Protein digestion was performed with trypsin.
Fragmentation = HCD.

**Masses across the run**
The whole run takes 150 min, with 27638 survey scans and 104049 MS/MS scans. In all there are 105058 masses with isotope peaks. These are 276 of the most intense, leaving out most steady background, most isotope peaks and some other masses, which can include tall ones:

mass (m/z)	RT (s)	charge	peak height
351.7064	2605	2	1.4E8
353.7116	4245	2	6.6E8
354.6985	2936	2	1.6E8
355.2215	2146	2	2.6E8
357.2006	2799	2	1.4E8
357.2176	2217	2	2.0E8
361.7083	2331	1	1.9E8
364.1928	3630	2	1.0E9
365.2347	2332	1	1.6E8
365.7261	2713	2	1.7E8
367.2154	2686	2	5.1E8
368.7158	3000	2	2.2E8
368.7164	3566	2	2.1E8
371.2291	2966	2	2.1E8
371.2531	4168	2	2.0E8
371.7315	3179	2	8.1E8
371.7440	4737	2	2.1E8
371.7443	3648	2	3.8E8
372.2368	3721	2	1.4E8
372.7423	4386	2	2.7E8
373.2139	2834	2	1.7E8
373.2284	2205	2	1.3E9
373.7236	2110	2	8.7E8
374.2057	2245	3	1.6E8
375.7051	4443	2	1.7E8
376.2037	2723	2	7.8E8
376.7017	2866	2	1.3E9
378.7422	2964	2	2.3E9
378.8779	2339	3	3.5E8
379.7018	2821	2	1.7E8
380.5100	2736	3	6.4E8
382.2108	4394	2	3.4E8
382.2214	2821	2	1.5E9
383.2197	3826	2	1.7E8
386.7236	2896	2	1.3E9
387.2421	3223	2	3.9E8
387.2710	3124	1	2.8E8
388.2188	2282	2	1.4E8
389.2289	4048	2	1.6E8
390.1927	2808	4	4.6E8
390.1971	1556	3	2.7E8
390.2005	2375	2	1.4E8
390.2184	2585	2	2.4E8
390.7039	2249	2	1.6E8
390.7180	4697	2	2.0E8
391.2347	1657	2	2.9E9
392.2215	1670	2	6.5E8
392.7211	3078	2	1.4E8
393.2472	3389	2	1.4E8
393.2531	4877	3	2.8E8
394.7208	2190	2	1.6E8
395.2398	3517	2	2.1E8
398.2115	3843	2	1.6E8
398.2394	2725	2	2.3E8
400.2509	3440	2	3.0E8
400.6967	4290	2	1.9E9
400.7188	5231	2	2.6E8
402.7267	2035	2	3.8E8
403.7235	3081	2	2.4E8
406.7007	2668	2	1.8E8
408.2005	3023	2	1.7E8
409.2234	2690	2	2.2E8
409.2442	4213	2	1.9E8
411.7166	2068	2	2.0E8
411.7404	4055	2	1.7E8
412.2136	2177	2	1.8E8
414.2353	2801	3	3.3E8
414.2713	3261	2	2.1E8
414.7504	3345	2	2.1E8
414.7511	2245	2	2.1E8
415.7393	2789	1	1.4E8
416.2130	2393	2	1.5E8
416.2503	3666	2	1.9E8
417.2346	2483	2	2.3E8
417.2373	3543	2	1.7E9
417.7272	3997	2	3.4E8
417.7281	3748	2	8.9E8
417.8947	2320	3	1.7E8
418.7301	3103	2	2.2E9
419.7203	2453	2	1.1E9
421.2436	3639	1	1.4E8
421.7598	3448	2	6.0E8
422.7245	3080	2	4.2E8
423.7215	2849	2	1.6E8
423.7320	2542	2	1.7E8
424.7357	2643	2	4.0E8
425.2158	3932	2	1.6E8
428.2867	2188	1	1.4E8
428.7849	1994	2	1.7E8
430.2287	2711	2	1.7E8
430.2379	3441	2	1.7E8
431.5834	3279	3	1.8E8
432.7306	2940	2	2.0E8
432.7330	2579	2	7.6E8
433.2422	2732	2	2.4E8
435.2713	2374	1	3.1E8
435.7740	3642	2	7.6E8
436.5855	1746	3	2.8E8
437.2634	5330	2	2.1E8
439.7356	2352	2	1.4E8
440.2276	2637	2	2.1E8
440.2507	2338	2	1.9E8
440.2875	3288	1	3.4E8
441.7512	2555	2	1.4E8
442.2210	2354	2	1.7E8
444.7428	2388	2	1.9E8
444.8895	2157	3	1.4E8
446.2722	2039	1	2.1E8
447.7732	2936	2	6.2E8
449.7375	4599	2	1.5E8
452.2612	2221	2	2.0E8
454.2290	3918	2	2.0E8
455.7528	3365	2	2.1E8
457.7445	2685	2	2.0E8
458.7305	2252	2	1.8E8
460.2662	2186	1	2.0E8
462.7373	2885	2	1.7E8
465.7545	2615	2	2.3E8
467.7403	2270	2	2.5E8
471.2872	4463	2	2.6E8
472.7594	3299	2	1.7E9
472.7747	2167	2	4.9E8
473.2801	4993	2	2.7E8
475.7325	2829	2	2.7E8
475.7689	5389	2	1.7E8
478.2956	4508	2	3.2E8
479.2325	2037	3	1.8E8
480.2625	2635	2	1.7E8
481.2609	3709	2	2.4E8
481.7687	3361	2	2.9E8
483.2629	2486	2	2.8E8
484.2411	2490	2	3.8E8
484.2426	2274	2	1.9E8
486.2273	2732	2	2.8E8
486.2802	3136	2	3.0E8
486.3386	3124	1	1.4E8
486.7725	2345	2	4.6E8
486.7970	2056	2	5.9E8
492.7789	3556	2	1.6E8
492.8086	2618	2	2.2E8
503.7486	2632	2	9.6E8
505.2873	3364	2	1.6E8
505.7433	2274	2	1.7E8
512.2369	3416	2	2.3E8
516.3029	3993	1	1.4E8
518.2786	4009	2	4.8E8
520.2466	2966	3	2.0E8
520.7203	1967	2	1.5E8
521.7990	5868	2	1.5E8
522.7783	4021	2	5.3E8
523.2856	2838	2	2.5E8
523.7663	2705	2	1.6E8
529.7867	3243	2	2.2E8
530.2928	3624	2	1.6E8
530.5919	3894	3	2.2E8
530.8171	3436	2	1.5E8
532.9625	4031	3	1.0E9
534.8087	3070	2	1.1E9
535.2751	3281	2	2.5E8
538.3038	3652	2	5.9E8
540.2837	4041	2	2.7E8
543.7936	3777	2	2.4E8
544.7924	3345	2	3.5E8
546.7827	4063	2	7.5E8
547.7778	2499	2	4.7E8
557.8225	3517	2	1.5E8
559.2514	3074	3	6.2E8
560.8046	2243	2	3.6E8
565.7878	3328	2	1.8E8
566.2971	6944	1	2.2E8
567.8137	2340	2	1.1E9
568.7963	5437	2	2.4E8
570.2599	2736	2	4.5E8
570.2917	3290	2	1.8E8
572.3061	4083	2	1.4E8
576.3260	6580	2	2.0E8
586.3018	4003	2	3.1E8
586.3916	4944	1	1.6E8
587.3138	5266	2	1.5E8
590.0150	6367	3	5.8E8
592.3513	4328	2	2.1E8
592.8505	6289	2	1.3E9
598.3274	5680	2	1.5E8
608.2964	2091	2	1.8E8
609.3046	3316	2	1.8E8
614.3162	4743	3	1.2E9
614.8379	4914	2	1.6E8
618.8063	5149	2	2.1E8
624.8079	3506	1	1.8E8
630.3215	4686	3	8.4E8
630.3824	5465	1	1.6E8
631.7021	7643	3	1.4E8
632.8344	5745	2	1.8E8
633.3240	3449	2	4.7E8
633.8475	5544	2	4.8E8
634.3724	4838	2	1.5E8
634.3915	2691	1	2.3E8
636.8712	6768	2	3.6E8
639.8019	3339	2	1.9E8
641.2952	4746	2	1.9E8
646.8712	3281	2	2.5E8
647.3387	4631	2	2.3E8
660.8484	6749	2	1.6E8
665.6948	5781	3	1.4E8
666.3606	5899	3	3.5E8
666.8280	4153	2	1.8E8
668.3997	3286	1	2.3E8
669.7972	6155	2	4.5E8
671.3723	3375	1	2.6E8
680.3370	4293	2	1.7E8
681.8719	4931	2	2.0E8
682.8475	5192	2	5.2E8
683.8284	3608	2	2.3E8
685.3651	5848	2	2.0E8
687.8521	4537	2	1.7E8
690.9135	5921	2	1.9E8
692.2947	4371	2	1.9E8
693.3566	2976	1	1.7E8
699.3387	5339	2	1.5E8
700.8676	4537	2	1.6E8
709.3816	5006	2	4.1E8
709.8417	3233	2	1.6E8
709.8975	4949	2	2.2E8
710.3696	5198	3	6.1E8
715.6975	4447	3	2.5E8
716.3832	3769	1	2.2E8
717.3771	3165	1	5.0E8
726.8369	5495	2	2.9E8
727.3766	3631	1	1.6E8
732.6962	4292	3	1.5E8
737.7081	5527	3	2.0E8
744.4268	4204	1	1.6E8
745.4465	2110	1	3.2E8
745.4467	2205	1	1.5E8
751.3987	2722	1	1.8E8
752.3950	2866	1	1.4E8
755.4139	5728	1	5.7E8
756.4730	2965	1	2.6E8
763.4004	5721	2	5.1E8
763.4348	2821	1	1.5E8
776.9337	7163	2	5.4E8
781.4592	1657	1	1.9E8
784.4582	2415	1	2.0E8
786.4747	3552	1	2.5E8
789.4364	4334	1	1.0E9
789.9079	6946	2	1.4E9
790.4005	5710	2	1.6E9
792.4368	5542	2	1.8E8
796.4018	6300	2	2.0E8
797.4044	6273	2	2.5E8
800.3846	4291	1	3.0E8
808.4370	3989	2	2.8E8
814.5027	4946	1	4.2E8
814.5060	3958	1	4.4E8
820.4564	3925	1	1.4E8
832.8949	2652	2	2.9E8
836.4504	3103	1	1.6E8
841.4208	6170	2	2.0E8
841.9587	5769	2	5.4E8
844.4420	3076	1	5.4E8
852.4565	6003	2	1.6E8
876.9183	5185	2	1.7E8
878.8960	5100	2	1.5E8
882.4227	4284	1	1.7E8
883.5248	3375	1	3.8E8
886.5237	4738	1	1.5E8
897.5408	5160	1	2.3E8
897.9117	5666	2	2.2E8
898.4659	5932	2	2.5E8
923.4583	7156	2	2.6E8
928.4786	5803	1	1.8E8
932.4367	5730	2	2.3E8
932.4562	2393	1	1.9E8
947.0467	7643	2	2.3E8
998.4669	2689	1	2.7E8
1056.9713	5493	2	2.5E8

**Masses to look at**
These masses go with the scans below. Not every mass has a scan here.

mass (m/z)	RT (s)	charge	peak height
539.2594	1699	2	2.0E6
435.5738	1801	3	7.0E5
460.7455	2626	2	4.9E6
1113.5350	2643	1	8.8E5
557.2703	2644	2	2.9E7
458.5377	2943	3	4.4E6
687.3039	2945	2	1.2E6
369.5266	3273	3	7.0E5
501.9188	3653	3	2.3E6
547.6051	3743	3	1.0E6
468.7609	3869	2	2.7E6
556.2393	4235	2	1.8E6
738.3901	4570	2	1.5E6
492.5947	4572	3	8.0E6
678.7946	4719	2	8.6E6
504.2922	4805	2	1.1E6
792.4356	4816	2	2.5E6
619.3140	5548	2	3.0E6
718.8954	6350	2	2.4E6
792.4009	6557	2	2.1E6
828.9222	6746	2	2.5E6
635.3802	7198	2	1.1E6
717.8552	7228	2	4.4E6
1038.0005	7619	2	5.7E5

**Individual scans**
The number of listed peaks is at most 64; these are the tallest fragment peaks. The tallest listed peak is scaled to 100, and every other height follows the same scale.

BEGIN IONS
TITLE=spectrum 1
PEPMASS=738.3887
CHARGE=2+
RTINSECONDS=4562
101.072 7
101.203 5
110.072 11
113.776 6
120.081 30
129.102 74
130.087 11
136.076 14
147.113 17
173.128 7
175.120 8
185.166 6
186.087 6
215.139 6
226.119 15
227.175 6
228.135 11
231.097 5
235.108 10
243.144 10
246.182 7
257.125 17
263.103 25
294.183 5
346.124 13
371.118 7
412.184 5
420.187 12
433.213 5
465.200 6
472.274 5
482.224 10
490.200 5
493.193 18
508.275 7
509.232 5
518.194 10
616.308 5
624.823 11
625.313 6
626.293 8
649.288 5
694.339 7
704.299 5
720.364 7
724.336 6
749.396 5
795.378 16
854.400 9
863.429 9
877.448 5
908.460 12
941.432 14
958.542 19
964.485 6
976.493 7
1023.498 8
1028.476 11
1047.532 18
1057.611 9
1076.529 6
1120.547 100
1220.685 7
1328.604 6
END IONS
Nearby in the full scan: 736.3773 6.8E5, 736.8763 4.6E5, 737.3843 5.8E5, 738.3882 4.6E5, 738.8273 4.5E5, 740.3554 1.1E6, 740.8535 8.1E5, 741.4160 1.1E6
Candidates:
  LNKPDIAIEC[Carbamidomethyl]FR | near certain
What each peak is: 120.081 [Imm-F]; 175.120 [y1+]; 228.135 [b2+]; 465.200 [y3-NH3+]; 482.224 [y3+]; 616.308 [y10-NH3++]; 624.823 [y10++]; 724.336 [y5+]; 795.378 [y6+]; 908.460 [y7+]; 1023.498 [y8+]; 1120.547 [y9+]

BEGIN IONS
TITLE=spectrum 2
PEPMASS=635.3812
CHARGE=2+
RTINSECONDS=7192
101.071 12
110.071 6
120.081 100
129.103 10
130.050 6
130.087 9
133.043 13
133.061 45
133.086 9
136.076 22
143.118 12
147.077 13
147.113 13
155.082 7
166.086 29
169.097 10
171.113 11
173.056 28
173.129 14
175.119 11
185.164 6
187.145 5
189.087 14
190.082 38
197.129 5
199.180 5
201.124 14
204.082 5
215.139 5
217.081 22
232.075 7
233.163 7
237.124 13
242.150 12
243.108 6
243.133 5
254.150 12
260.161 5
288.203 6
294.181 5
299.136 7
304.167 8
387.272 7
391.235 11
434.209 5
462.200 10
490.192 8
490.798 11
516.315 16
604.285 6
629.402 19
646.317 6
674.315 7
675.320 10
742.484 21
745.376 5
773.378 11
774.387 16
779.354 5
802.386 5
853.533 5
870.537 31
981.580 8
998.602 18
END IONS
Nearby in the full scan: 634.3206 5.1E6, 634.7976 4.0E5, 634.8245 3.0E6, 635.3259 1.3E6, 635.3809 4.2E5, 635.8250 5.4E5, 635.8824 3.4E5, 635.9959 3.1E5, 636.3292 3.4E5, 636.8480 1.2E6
Candidates:
  ASLQQLIEVLR | near certain
What each peak is: 101.071 [Imm-Q]; 175.119 [y1+]; 254.150 [b3-H2O+]; 288.203 [y2+]; 387.272 [y3+]; 490.798 [y8-H2O++]; 516.315 [y4+]; 629.402 [y5+]; 742.484 [y6+]; 870.537 [y7+]; 981.580 [y8-NH3+]; 998.602 [y8+]

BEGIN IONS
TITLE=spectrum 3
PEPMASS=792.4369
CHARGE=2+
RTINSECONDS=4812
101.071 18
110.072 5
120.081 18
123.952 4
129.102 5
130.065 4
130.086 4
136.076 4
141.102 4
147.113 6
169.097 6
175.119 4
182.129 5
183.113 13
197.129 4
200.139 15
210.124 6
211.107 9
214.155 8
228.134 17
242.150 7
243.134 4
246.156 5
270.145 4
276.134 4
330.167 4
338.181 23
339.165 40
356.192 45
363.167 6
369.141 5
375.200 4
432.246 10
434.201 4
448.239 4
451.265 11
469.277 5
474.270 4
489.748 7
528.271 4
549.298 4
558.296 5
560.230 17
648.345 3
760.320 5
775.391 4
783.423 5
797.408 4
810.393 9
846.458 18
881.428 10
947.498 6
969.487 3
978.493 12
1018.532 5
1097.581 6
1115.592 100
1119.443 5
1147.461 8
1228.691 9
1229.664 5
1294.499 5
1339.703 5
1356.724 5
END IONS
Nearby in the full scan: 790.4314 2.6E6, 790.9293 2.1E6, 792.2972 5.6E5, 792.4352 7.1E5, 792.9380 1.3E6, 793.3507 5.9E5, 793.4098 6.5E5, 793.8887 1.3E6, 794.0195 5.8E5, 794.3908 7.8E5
Candidates:
  QVQIPATPTSLETAK | near certain
What each peak is: 101.071 [a1+]; 129.102 [y1-H2O+]; 130.086 [y1-NH3+]; 141.102 [internal PA-CO]; 147.113 [y1+]; 169.097 [internal PA]; 200.139 [a2+]; 210.124 [b2-H2O+]; 211.107 [b2-NH3+]; 214.155 [internal QI-CO]; 228.134 [b2+]; 242.150 [internal QI]; 243.134 [internal LE]; 270.145 [internal PAT]; 330.167 [internal SLE]; 338.181 [b3-H2O+]; 339.165 [b3-NH3+]; 356.192 [b3+]; 375.200 [y7++]; 448.239 [y4+]; 451.265 [b4-H2O+]; 469.277 [b4+]; 549.298 [b5-NH3+]; 558.296 [y11++]; 648.345 [y6+]; 783.423 [p-H2O++]; 846.458 [y8+]; 947.498 [y9+]; 1018.532 [y10+]; 1097.581 [y11-H2O+]; 1115.592 [y11+]; 1228.691 [y12+]; 1339.703 [y13-NH3+]; 1356.724 [y13+]

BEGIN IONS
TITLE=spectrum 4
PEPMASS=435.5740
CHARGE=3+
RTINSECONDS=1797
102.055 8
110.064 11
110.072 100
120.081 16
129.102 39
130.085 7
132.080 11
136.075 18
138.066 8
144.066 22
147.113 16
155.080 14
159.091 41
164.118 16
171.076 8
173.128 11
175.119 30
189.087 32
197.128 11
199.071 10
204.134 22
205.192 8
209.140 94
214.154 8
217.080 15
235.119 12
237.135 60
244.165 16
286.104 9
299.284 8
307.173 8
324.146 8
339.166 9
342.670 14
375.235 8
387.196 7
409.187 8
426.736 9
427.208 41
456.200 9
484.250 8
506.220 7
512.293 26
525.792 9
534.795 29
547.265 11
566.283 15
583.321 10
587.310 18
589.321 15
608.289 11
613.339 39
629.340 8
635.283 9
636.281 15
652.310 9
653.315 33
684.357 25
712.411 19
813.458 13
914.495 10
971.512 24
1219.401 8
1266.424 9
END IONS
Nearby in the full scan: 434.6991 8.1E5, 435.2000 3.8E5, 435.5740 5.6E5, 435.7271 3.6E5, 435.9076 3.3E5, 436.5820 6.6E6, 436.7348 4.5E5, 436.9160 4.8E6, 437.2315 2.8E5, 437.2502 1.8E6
Candidates:
  HVPGTTVTHTVR | near certain
What each peak is: 110.064 [b2-H2O++]; 110.072 [Imm-H]; 155.080 [internal PG]; 175.119 [y1+]; 197.128 [internal VP]; 209.140 [a2+]; 237.135 [b2+]; 307.173 [y5++]; 375.235 [y3+]; 512.293 [y4+]; 525.792 [y10-H2O++]; 534.795 [y10++]; 613.339 [y5+]; 712.411 [y6+]; 813.458 [y7+]; 914.495 [y8+]; 971.512 [y9+]

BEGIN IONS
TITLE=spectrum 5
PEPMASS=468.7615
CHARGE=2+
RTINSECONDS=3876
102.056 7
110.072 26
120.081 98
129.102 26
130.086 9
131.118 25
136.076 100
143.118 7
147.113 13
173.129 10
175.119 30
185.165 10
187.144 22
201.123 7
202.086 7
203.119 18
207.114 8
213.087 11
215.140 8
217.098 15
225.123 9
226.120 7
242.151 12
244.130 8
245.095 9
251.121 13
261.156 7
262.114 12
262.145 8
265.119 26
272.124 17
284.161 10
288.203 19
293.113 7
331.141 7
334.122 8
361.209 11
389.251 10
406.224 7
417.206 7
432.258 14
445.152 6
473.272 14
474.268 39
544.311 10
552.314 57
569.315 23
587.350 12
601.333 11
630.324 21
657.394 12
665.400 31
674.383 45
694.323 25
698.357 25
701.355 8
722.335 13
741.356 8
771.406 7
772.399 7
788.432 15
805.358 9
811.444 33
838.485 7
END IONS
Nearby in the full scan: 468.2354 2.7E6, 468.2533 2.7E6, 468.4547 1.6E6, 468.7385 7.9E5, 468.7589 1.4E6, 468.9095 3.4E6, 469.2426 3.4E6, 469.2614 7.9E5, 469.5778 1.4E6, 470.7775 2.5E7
Candidates:
  GDVIYITR | near certain
What each peak is: 136.076 [Imm-Y]; 175.119 [y1+]; 244.130 [a3+]; 272.124 [b3+]; 389.251 [y3+]; 552.314 [y4+]; 665.400 [y5+]

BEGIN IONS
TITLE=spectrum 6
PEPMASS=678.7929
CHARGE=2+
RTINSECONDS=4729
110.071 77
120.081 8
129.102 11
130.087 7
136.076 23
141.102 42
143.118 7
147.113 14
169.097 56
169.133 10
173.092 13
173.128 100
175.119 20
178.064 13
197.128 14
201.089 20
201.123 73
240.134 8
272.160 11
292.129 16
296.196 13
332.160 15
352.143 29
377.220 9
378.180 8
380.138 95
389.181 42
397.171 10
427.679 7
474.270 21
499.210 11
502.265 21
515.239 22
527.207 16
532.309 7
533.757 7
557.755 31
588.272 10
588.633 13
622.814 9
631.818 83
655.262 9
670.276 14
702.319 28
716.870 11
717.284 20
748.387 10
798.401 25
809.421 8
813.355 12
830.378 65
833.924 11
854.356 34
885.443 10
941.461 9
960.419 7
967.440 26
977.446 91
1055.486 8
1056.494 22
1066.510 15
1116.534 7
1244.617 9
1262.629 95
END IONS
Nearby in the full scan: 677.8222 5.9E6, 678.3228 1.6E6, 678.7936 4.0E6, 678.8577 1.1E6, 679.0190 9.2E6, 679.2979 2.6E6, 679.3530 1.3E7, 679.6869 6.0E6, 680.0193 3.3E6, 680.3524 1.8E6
Candidates:
  C[Pyro-carbamidomethyl]VHFQNSYYR | likely
What each peak is: 110.071 [Imm-H]; 120.081 [Imm-F]; 136.076 [Imm-Y]; 175.119 [y1+]; 352.143 [a3+]; 380.138 [b3+]; 499.210 [a4+]; 527.207 [b4+]; 557.755 [y8++]; 588.272 [y4+]; 655.262 [b5+]; 670.276 [p-NH3++]; 702.319 [y5+]; 813.355 [y6-NH3+]; 830.378 [y6+]; 960.419 [y7-NH3+]; 977.446 [y7+]

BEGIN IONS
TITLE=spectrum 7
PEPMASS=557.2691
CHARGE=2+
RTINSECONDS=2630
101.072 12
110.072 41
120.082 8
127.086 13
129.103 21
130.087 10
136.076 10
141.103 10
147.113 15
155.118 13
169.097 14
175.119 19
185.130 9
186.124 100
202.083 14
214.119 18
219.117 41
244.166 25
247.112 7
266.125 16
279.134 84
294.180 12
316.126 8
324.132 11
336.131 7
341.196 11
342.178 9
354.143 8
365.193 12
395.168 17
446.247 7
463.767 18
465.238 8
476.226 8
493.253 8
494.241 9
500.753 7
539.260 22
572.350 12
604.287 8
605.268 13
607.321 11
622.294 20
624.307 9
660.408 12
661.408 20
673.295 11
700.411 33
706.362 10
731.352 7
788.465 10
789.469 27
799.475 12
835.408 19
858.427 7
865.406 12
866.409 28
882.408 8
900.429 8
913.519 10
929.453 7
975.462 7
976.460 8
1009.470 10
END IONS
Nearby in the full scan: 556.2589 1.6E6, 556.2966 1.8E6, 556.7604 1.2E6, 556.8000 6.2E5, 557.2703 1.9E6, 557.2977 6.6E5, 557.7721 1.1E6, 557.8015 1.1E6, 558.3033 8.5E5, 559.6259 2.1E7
Candidates:
  NVQVHQEPY | very likely
What each peak is: 101.072 [Imm-Q]; 110.072 [Imm-H]; 136.076 [Imm-Y]; 186.124 [a2+]; 214.119 [b2+]; 279.134 [y2+]; 342.178 [b3+]; 365.193 [internal QVH]; 395.168 [internal HQE]; 493.253 [internal QVHQ]; 494.241 [internal VHQE]; 673.295 [y5+]; 706.362 [b6+]; 835.408 [b7+]; 882.408 [y7-H2O+]; 900.429 [y7+]

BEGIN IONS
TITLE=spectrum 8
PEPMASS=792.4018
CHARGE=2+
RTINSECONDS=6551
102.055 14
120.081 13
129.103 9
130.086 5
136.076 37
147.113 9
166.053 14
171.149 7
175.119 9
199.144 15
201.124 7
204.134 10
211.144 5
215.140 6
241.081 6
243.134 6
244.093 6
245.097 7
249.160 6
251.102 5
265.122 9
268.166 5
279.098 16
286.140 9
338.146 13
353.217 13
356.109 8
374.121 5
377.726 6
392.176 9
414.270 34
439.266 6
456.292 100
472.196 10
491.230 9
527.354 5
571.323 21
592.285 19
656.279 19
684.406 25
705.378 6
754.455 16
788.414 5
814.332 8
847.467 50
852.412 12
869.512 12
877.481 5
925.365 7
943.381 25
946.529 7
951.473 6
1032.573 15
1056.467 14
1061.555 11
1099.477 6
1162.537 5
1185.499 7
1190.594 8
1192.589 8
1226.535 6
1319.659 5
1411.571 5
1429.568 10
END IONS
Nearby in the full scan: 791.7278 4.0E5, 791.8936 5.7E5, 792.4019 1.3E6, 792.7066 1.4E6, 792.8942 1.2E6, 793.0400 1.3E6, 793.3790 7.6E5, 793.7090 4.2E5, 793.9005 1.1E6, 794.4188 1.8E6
Candidates:
  YDLC[Carbamidomethyl]YDVQLPLGK | very likely
What each peak is: 129.103 [y1-H2O+]; 130.086 [y1-NH3+]; 136.076 [Imm-Y]; 147.113 [y1+]; 204.134 [y2+]; 251.102 [a2+]; 268.166 [internal PLG]; 279.098 [b2+]; 392.176 [b3+]; 414.270 [y4+]; 527.354 [y5+]; 869.512 [y8+]; 1032.573 [y9+]; 1192.589 [y10+]

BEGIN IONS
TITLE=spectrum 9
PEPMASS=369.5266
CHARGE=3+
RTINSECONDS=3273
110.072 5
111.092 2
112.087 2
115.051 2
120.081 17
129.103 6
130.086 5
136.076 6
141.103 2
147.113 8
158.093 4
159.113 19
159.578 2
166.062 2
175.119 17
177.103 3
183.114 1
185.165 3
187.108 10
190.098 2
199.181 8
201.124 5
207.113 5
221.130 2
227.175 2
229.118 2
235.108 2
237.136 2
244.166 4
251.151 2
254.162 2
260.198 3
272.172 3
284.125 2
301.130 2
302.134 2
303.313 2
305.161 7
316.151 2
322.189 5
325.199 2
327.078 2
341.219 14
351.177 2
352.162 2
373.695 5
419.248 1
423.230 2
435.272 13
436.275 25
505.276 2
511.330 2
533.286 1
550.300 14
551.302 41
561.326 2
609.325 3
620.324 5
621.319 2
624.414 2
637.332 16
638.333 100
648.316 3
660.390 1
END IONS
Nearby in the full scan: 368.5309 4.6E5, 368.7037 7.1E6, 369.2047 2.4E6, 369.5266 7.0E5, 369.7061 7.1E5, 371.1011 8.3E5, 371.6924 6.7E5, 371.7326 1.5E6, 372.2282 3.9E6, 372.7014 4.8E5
Candidates:
  GGFVHYGEIK | very likely
What each peak is: 110.072 [Imm-H]; 115.051 [b2+]; 120.081 [Imm-F]; 129.103 [y1-H2O+]; 130.086 [y1-NH3+]; 136.076 [Imm-Y]; 147.113 [y1+]; 260.198 [y2+]; 373.695 [y6++]; 423.230 [y7++]; 609.325 [y5+]

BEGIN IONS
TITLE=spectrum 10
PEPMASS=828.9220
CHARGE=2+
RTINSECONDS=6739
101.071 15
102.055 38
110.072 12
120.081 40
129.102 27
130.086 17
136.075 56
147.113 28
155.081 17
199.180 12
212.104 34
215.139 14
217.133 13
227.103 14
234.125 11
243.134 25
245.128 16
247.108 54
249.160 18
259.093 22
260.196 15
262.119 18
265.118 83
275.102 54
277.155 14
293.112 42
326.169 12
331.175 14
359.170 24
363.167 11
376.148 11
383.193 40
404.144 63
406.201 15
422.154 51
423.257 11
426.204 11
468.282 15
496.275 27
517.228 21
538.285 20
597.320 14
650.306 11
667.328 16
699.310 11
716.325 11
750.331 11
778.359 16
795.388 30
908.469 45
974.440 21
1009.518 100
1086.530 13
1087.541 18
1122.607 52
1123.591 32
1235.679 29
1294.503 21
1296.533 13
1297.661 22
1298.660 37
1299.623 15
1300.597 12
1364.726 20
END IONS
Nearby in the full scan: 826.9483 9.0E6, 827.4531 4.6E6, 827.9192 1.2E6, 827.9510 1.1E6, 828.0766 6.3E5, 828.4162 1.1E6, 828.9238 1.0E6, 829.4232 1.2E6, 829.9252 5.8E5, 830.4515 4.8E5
Candidates:
  EYELLTLQEDYIK | near certain
What each peak is: 101.071 [Imm-Q]; 102.055 [a1+]; 129.102 [y1-H2O+]; 130.086 [y1-NH3+]; 136.075 [Imm-Y]; 147.113 [y1+]; 215.139 [internal LT]; 243.134 [internal EL]; 249.160 [internal YI-CO]; 260.196 [y2+]; 265.118 [a2+]; 275.102 [b2-H2O+]; 277.155 [internal YI]; 293.112 [b2+]; 404.144 [b3-H2O+]; 422.154 [b3+]; 423.257 [y3+]; 517.228 [b4-H2O+]; 538.285 [y4+]; 650.306 [y5-NH3+]; 667.328 [y5+]; 778.359 [y6-NH3+]; 795.388 [y6+]; 908.469 [y7+]; 1009.518 [y8+]; 1122.607 [y9+]; 1235.679 [y10+]; 1364.726 [y11+]

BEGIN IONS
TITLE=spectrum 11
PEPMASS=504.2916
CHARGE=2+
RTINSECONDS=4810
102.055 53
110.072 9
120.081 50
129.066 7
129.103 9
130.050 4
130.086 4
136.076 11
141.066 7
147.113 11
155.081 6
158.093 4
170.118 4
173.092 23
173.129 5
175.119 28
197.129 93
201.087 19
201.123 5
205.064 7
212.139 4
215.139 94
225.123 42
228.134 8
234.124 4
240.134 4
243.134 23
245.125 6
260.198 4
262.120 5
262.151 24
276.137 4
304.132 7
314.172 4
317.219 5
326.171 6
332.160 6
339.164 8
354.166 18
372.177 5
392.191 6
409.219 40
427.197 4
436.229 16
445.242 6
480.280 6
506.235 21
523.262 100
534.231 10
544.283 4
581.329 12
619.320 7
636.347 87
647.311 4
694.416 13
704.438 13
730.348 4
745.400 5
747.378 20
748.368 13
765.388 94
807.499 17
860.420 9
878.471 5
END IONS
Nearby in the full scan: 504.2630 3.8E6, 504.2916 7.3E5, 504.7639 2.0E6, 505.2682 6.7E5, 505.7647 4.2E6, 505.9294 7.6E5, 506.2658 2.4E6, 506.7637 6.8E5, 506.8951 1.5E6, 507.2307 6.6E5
Candidates:
  AELLTYGLK | very likely
What each peak is: 102.055 [Imm-E]; 129.103 [y1-H2O+]; 130.086 [y1-NH3+]; 136.076 [Imm-Y]; 147.113 [y1+]; 173.092 [a2+]; 201.087 [b2+]; 260.198 [y2+]; 314.172 [b3+]; 317.219 [y3+]; 480.280 [y4+]; 581.329 [y5+]; 694.416 [y6+]; 807.499 [y7+]

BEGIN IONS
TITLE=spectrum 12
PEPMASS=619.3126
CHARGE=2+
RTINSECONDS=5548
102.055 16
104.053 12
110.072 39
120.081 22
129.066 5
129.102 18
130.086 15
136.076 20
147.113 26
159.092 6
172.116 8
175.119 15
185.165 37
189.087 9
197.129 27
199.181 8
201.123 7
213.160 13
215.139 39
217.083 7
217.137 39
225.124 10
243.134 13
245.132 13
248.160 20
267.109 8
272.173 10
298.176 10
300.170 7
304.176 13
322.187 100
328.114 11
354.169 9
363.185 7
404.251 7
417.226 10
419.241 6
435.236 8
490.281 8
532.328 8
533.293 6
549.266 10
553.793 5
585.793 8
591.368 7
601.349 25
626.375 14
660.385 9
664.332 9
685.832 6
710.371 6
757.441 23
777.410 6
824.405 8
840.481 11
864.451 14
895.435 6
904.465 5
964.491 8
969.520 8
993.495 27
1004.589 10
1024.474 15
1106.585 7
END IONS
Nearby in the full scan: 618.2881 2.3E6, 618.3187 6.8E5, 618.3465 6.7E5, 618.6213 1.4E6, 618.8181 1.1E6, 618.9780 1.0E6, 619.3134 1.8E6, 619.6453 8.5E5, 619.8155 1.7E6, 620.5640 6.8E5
Candidates:
  MLESLMESGLK | near certain
What each peak is: 102.055 [Imm-E]; 104.053 [Imm-M]; 129.102 [y1-H2O+]; 130.086 [y1-NH3+]; 147.113 [y1+]; 217.137 [a2+]; 245.132 [b2+]; 404.251 [y4+]; 533.293 [y5+]; 553.793 [y10++]; 664.332 [y6+]; 777.410 [y7+]; 864.451 [y8+]; 993.495 [y9+]; 1106.585 [y10+]

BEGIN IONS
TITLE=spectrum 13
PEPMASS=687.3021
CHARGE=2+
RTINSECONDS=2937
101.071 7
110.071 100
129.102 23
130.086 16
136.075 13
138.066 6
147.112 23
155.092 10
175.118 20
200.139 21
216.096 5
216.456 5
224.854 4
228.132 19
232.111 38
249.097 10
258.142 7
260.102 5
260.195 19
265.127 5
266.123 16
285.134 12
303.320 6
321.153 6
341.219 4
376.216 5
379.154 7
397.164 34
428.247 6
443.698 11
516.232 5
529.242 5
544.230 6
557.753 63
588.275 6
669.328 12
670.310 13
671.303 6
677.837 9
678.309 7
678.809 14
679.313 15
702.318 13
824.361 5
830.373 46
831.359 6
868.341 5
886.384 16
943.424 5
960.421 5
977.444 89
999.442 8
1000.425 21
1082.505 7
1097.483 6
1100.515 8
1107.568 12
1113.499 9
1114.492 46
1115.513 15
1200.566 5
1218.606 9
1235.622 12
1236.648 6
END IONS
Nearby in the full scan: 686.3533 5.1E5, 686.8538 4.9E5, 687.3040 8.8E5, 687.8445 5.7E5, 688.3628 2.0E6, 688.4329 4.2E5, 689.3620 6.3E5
Candidates:
  C[Carbamidomethyl]VHFQNSYYR | very likely
What each peak is: 101.071 [Imm-Q]; 110.071 [Imm-H]; 136.075 [Imm-Y]; 175.118 [y1+]; 232.111 [a2+]; 260.102 [b2+]; 285.134 [internal HF]; 321.153 [y2-NH3+]; 379.154 [b3-H2O+]; 397.164 [b3+]; 516.232 [a4+]; 544.230 [b4+]; 557.753 [y8++]; 588.275 [y4+]; 702.318 [y5+]; 830.373 [y6+]; 960.421 [y7-NH3+]; 977.444 [y7+]; 1097.483 [y8-NH3+]; 1114.492 [y8+]

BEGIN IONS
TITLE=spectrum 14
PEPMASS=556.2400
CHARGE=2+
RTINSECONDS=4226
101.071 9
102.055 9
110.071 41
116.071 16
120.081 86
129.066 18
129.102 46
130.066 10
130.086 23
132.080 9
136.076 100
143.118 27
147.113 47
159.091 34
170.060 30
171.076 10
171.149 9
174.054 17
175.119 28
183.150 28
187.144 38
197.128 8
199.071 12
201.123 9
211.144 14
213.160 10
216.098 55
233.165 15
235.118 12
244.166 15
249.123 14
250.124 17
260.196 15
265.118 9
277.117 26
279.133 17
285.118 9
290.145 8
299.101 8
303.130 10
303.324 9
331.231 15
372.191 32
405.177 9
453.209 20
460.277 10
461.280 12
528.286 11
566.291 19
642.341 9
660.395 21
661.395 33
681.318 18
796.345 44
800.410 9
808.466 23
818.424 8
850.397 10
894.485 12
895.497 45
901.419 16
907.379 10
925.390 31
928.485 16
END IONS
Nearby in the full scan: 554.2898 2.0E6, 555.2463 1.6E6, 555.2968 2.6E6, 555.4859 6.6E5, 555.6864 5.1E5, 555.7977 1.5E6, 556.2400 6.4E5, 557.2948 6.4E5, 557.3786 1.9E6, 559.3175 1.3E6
Candidates:
  WEDDLYDR | near certain
What each peak is: 102.055 [Imm-E]; 136.076 [Imm-Y]; 159.091 [Imm-W]; 175.119 [y1+]; 290.145 [y2+]; 453.209 [y3+]; 566.291 [y4+]; 681.318 [y5+]; 796.345 [y6+]; 907.379 [y7-H2O+]; 925.390 [y7+]
Likely also present: TNSFTVEALK/2 at m/z 555.30, with 147.113 [y1+]; 216.098 [b2+]; 260.196 [y2+]; 303.130 [b3+]; 331.231 [y3+]; 460.277 [y4+]; 660.395 [y6+]; 850.397 [b8+]; 894.485 [y8+]

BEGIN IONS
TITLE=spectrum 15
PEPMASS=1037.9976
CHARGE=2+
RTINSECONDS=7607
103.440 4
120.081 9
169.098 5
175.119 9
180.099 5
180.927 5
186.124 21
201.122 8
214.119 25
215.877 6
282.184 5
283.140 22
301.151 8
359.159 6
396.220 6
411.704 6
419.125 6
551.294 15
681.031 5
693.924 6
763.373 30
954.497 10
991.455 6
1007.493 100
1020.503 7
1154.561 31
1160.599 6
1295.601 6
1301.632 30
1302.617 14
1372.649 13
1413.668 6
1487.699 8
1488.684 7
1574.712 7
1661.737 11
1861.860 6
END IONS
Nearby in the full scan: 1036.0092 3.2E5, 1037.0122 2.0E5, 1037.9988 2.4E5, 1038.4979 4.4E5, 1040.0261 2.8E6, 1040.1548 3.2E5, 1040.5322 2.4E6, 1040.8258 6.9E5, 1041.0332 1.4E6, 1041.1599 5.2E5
Candidates:
  NVSLSSDAFFPFPDNVYR | near certain
What each peak is: 120.081 [Imm-F]; 175.119 [y1+]; 186.124 [a2+]; 201.122 [internal SL]; 214.119 [b2+]; 283.140 [b3-H2O+]; 301.151 [b3+]; 396.220 [b4-H2O+]; 551.294 [y4+]; 763.373 [y6+]; 1007.493 [y8+]; 1154.561 [y9+]; 1295.601 [b12-NH3+]; 1301.632 [y10+]; 1487.699 [y12+]; 1861.860 [y16+]

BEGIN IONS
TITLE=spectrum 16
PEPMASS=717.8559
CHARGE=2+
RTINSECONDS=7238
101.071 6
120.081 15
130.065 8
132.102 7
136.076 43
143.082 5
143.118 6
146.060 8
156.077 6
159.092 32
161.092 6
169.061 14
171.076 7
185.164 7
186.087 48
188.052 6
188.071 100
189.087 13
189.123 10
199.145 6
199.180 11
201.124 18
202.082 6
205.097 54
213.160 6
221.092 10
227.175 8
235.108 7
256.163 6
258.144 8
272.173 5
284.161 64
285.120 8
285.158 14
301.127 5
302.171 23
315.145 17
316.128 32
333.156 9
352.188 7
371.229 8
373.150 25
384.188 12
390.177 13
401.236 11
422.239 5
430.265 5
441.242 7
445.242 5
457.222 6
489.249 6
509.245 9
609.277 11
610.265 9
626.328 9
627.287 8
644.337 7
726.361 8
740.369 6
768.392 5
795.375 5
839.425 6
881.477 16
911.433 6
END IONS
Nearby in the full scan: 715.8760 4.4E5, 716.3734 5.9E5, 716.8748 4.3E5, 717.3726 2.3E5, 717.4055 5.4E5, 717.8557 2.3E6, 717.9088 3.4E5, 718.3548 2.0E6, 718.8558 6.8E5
Candidates:
  STIVGWNSTVGQW | near certain
What each peak is: 101.071 [Imm-Q]; 159.092 [Imm-W]; 161.092 [a2+]; 171.076 [b2-H2O+]; 189.087 [b2+]; 205.097 [y1+]; 258.144 [internal TVG]; 284.161 [b3-H2O+]; 285.158 [internal VGQ]; 302.171 [b3+]; 315.145 [y2-H2O+]; 316.128 [y2-NH3+]; 333.156 [y2+]; 371.229 [internal TIVG]; 373.150 [y3-NH3+]; 390.177 [y3+]; 401.236 [b4+]; 457.222 [internal VGWN]; 489.249 [y4+]; 626.328 [b6-H2O+]; 644.337 [b6+]; 740.369 [b7-H2O+]

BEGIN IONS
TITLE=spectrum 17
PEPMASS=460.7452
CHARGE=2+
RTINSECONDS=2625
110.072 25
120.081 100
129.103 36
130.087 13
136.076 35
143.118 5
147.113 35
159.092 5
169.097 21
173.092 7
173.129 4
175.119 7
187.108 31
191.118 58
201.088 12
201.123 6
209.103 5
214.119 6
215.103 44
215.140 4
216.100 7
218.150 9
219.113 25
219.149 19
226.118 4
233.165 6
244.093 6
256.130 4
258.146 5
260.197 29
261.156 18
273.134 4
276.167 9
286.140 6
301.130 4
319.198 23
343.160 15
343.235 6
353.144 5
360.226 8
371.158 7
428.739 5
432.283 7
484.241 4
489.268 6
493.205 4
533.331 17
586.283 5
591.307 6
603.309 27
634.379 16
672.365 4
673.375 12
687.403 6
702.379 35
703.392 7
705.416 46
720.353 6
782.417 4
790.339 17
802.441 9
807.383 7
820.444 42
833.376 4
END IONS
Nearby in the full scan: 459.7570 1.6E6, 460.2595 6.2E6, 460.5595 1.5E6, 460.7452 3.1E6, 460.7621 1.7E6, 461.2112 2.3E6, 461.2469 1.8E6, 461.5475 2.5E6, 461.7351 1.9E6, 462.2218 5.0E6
Candidates:
  AFVNEVNK | near certain
What each peak is: 120.081 [Imm-F]; 129.103 [y1-H2O+]; 130.087 [y1-NH3+]; 147.113 [y1+]; 191.118 [a2+]; 219.113 [b2+]; 261.156 [y2+]; 343.160 [internal VNE]; 360.226 [y3+]; 489.268 [y4+]; 586.283 [y5-NH3+]; 603.309 [y5+]; 702.379 [y6+]
Likely also present: VDATTITAK/2 at m/z 460.26, with 215.103 [b2+]; 218.150 [y2+]; 286.140 [b3+]; 319.198 [y3+]; 432.283 [y4+]; 533.331 [y5+]; 634.379 [y6+]; 705.416 [y7+]; 820.444 [y8+]

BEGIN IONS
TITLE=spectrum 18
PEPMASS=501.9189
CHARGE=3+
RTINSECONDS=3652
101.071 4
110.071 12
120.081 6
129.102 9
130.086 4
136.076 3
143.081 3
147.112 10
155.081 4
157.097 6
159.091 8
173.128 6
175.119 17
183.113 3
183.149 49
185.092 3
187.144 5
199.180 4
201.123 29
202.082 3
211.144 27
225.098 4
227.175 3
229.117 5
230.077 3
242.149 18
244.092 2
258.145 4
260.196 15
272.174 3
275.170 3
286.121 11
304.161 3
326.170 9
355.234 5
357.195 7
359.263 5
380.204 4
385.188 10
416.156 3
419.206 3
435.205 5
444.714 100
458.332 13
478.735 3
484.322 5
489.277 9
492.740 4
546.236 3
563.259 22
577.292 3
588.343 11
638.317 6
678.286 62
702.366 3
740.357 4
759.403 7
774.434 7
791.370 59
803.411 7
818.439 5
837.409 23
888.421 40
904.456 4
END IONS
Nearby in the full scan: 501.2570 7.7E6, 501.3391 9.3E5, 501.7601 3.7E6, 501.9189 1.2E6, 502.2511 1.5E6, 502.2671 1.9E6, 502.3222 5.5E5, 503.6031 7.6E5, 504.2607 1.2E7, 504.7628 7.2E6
Candidates:
  DLTISHPYATTER | likely
What each peak is: 110.071 [Imm-H]; 136.076 [Imm-Y]; 175.119 [y1+]; 201.123 [a2+]; 229.117 [b2+]; 304.161 [y2+]; 419.206 [y7++]; 478.735 [y8-H2O++]; 577.292 [y5+]; 638.317 [y11++]; 740.357 [y6+]; 837.409 [y7+]

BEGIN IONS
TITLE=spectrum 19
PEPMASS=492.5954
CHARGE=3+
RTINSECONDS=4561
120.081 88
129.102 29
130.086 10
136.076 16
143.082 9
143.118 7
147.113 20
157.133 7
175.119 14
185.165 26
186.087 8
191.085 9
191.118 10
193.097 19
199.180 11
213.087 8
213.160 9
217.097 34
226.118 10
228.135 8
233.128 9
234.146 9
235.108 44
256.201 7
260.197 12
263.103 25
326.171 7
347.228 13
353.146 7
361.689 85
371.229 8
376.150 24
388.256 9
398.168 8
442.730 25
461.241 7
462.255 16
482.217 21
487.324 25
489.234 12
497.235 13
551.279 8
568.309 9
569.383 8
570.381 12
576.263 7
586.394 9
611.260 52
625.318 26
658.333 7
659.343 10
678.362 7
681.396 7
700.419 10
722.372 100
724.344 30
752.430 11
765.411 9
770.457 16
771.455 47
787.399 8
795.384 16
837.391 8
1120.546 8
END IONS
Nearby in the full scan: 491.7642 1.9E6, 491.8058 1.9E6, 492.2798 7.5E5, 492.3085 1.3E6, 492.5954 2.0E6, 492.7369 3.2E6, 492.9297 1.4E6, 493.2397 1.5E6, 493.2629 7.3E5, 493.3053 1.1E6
Same neutral mass as scan 1, at another charge and at about the same time. Shared peaks include that scan's b2+, y1+, y3+, y5+, y6+ and y9+.
Candidates:
  LNKPDIAIEC[Carbamidomethyl]FR | near certain
What each peak is: 120.081 [Imm-F]; 175.119 [y1+]; 228.135 [b2+]; 326.171 [internal PDI]; 482.217 [y3+]; 551.279 [b5-NH3+]; 568.309 [b5+]; 611.260 [y4+]; 681.396 [b6+]; 724.344 [y5+]; 752.430 [b7+]; 795.384 [y6+]; 1120.546 [y9+]

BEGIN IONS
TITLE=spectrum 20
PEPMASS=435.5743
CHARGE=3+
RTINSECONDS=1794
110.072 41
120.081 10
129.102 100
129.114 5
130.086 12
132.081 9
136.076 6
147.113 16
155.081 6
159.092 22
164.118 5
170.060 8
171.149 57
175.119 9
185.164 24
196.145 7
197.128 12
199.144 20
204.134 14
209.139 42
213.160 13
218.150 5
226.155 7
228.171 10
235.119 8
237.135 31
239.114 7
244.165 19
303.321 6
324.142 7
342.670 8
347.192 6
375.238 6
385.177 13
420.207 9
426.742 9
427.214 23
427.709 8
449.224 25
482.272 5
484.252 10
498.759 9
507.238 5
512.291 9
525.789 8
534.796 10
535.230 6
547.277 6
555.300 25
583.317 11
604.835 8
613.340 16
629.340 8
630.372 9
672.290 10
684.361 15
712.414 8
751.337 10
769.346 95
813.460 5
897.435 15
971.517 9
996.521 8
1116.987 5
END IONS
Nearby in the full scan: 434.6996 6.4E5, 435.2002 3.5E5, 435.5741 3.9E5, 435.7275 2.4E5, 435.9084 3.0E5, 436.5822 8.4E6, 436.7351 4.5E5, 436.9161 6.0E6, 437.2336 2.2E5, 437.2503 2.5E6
The same precursor as scan 4 and at about the same time. The peaks in common include scan 4's y1+, y3+, y4+, y5+, y6+, y7+, y9+ and y10++.
Candidates:
  HVPGTTVTHTVR | near certain
What each peak is: 110.072 [Imm-H]; 129.114 [Imm-R]; 175.119 [y1+]; 209.139 [a2+]; 237.135 [b2+]; 375.238 [y3+]; 512.291 [y4+]; 525.789 [y10-H2O++]; 534.796 [y10++]; 613.340 [y5+]; 712.414 [y6+]; 813.460 [y7+]; 971.517 [y9+]

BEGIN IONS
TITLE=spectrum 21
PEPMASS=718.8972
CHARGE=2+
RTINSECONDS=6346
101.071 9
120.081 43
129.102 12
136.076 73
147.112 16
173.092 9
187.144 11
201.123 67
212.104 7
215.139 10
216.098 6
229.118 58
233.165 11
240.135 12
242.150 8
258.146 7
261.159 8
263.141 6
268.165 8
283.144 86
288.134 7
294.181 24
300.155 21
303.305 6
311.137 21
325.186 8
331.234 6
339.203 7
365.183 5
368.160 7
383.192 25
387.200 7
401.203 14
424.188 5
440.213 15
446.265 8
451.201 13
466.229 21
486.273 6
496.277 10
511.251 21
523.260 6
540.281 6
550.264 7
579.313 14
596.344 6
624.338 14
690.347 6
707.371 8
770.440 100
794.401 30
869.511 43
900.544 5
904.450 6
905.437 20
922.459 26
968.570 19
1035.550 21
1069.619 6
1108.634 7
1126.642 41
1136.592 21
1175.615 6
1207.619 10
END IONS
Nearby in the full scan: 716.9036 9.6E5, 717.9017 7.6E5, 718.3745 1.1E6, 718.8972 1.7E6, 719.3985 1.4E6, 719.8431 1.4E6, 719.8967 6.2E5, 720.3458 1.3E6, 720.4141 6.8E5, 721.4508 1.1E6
Candidates:
  YFGTVVPNLDAIK | near certain
What each peak is: 120.081 [Imm-F]; 129.102 [y1-H2O+]; 136.076 [Imm-Y]; 147.112 [y1+]; 201.123 [internal TV]; 212.104 [internal PN]; 229.118 [internal LD]; 240.135 [internal GTV-H2O]; 258.146 [internal GTV]; 283.144 [a2+]; 300.155 [internal LDA]; 311.137 [b2+]; 325.186 [internal PNL]; 331.234 [y3+]; 368.160 [b3+]; 440.213 [internal PNLD]; 446.265 [y4+]; 451.201 [b4-H2O+]; 511.251 [internal PNLDA]; 550.264 [b5-H2O+]; 624.338 [internal PNLDAI]; 770.440 [y7+]; 869.511 [y8+]; 968.570 [y9+]; 1069.619 [y10+]; 1108.634 [y11-H2O+]; 1126.642 [y11+]

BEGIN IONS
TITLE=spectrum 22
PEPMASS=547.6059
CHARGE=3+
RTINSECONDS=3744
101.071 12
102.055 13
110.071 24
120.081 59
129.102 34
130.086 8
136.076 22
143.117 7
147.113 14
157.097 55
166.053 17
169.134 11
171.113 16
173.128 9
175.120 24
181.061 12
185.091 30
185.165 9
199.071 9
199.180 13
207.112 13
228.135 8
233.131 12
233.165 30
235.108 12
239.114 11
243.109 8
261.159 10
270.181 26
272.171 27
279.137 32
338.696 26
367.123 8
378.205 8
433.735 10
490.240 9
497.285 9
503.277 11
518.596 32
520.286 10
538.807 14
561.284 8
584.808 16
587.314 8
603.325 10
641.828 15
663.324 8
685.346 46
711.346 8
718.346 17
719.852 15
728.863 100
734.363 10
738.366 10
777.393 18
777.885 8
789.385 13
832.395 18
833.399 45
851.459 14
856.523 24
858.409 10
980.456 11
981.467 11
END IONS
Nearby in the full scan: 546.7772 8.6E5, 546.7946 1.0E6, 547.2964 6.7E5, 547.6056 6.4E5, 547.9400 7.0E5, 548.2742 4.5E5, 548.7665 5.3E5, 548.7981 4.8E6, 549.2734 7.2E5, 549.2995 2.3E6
Candidates:
  SPSSNYITDRPFTR | near certain
What each peak is: 120.081 [Imm-F]; 136.076 [Imm-Y]; 157.097 [a2+]; 175.120 [y1+]; 185.091 [b2+]; 338.696 [y5++]; 378.205 [internal YIT]; 503.277 [y8++]; 518.596 [y13+++]; 520.286 [y4+]; 584.808 [y9++]; 641.828 [y10++]; 685.346 [y11++]; 719.852 [y12-H2O++]; 728.863 [y12++]; 777.393 [y13++]

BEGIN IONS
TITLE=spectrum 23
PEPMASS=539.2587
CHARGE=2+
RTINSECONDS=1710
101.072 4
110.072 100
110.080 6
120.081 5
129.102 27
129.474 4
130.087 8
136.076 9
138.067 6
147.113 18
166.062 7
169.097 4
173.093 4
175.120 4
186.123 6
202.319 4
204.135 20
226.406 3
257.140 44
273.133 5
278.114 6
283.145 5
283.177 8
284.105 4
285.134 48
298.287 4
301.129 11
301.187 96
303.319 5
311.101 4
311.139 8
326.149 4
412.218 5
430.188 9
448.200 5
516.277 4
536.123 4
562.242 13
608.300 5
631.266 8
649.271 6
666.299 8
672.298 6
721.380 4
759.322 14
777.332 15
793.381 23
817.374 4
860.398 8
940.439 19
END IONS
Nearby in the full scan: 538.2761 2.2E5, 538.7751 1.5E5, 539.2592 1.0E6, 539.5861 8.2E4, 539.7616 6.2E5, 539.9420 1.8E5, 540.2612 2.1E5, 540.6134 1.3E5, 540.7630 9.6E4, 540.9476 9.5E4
Candidates:
  HFYNSQPGK | near certain
What each peak is: 101.072 [Imm-Q]; 110.072 [Imm-H]; 120.081 [Imm-F]; 129.102 [y1-H2O+]; 130.087 [y1-NH3+]; 136.076 [Imm-Y]; 147.113 [y1+]; 186.123 [y2-H2O+]; 204.135 [y2+]; 257.140 [a2+]; 278.114 [internal YN]; 283.145 [internal FY-CO]; 283.177 [y3-H2O+]; 285.134 [b2+]; 301.187 [y3+]; 311.139 [internal FY]; 412.218 [y4-NH3+]; 430.188 [b3-H2O+]; 448.200 [b3+]; 516.277 [y5+]; 562.242 [b4+]; 631.266 [b5-H2O+]; 649.271 [b5+]; 759.322 [b6-H2O+]; 777.332 [b6+]; 793.381 [y7+]

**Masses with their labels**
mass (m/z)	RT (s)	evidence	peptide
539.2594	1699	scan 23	HFYNSQPGK
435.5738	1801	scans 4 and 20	HVPGTTVTHTVR
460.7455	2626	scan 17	AFVNEVNK
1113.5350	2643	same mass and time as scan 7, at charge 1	NVQVHQEPY
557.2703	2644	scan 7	NVQVHQEPY
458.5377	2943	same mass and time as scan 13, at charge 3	C[Carbamidomethyl]VHFQNSYYR
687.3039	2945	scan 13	C[Carbamidomethyl]VHFQNSYYR
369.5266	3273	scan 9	GGFVHYGEIK
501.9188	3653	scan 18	DLTISHPYATTER (uncertain)
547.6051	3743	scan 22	SPSSNYITDRPFTR
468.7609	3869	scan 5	GDVIYITR
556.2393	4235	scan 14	WEDDLYDR
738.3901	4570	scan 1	LNKPDIAIEC[Carbamidomethyl]FR
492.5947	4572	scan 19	LNKPDIAIEC[Carbamidomethyl]FR
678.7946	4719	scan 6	C[Pyro-carbamidomethyl]VHFQNSYYR (uncertain)
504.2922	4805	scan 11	AELLTYGLK
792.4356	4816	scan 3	QVQIPATPTSLETAK
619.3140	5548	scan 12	MLESLMESGLK
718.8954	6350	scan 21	YFGTVVPNLDAIK
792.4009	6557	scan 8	YDLC[Carbamidomethyl]YDVQLPLGK
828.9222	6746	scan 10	EYELLTLQEDYIK
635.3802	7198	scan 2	ASLQQLIEVLR
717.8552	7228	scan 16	STIVGWNSTVGQW
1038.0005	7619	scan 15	NVSLSSDAFFPFPDNVYR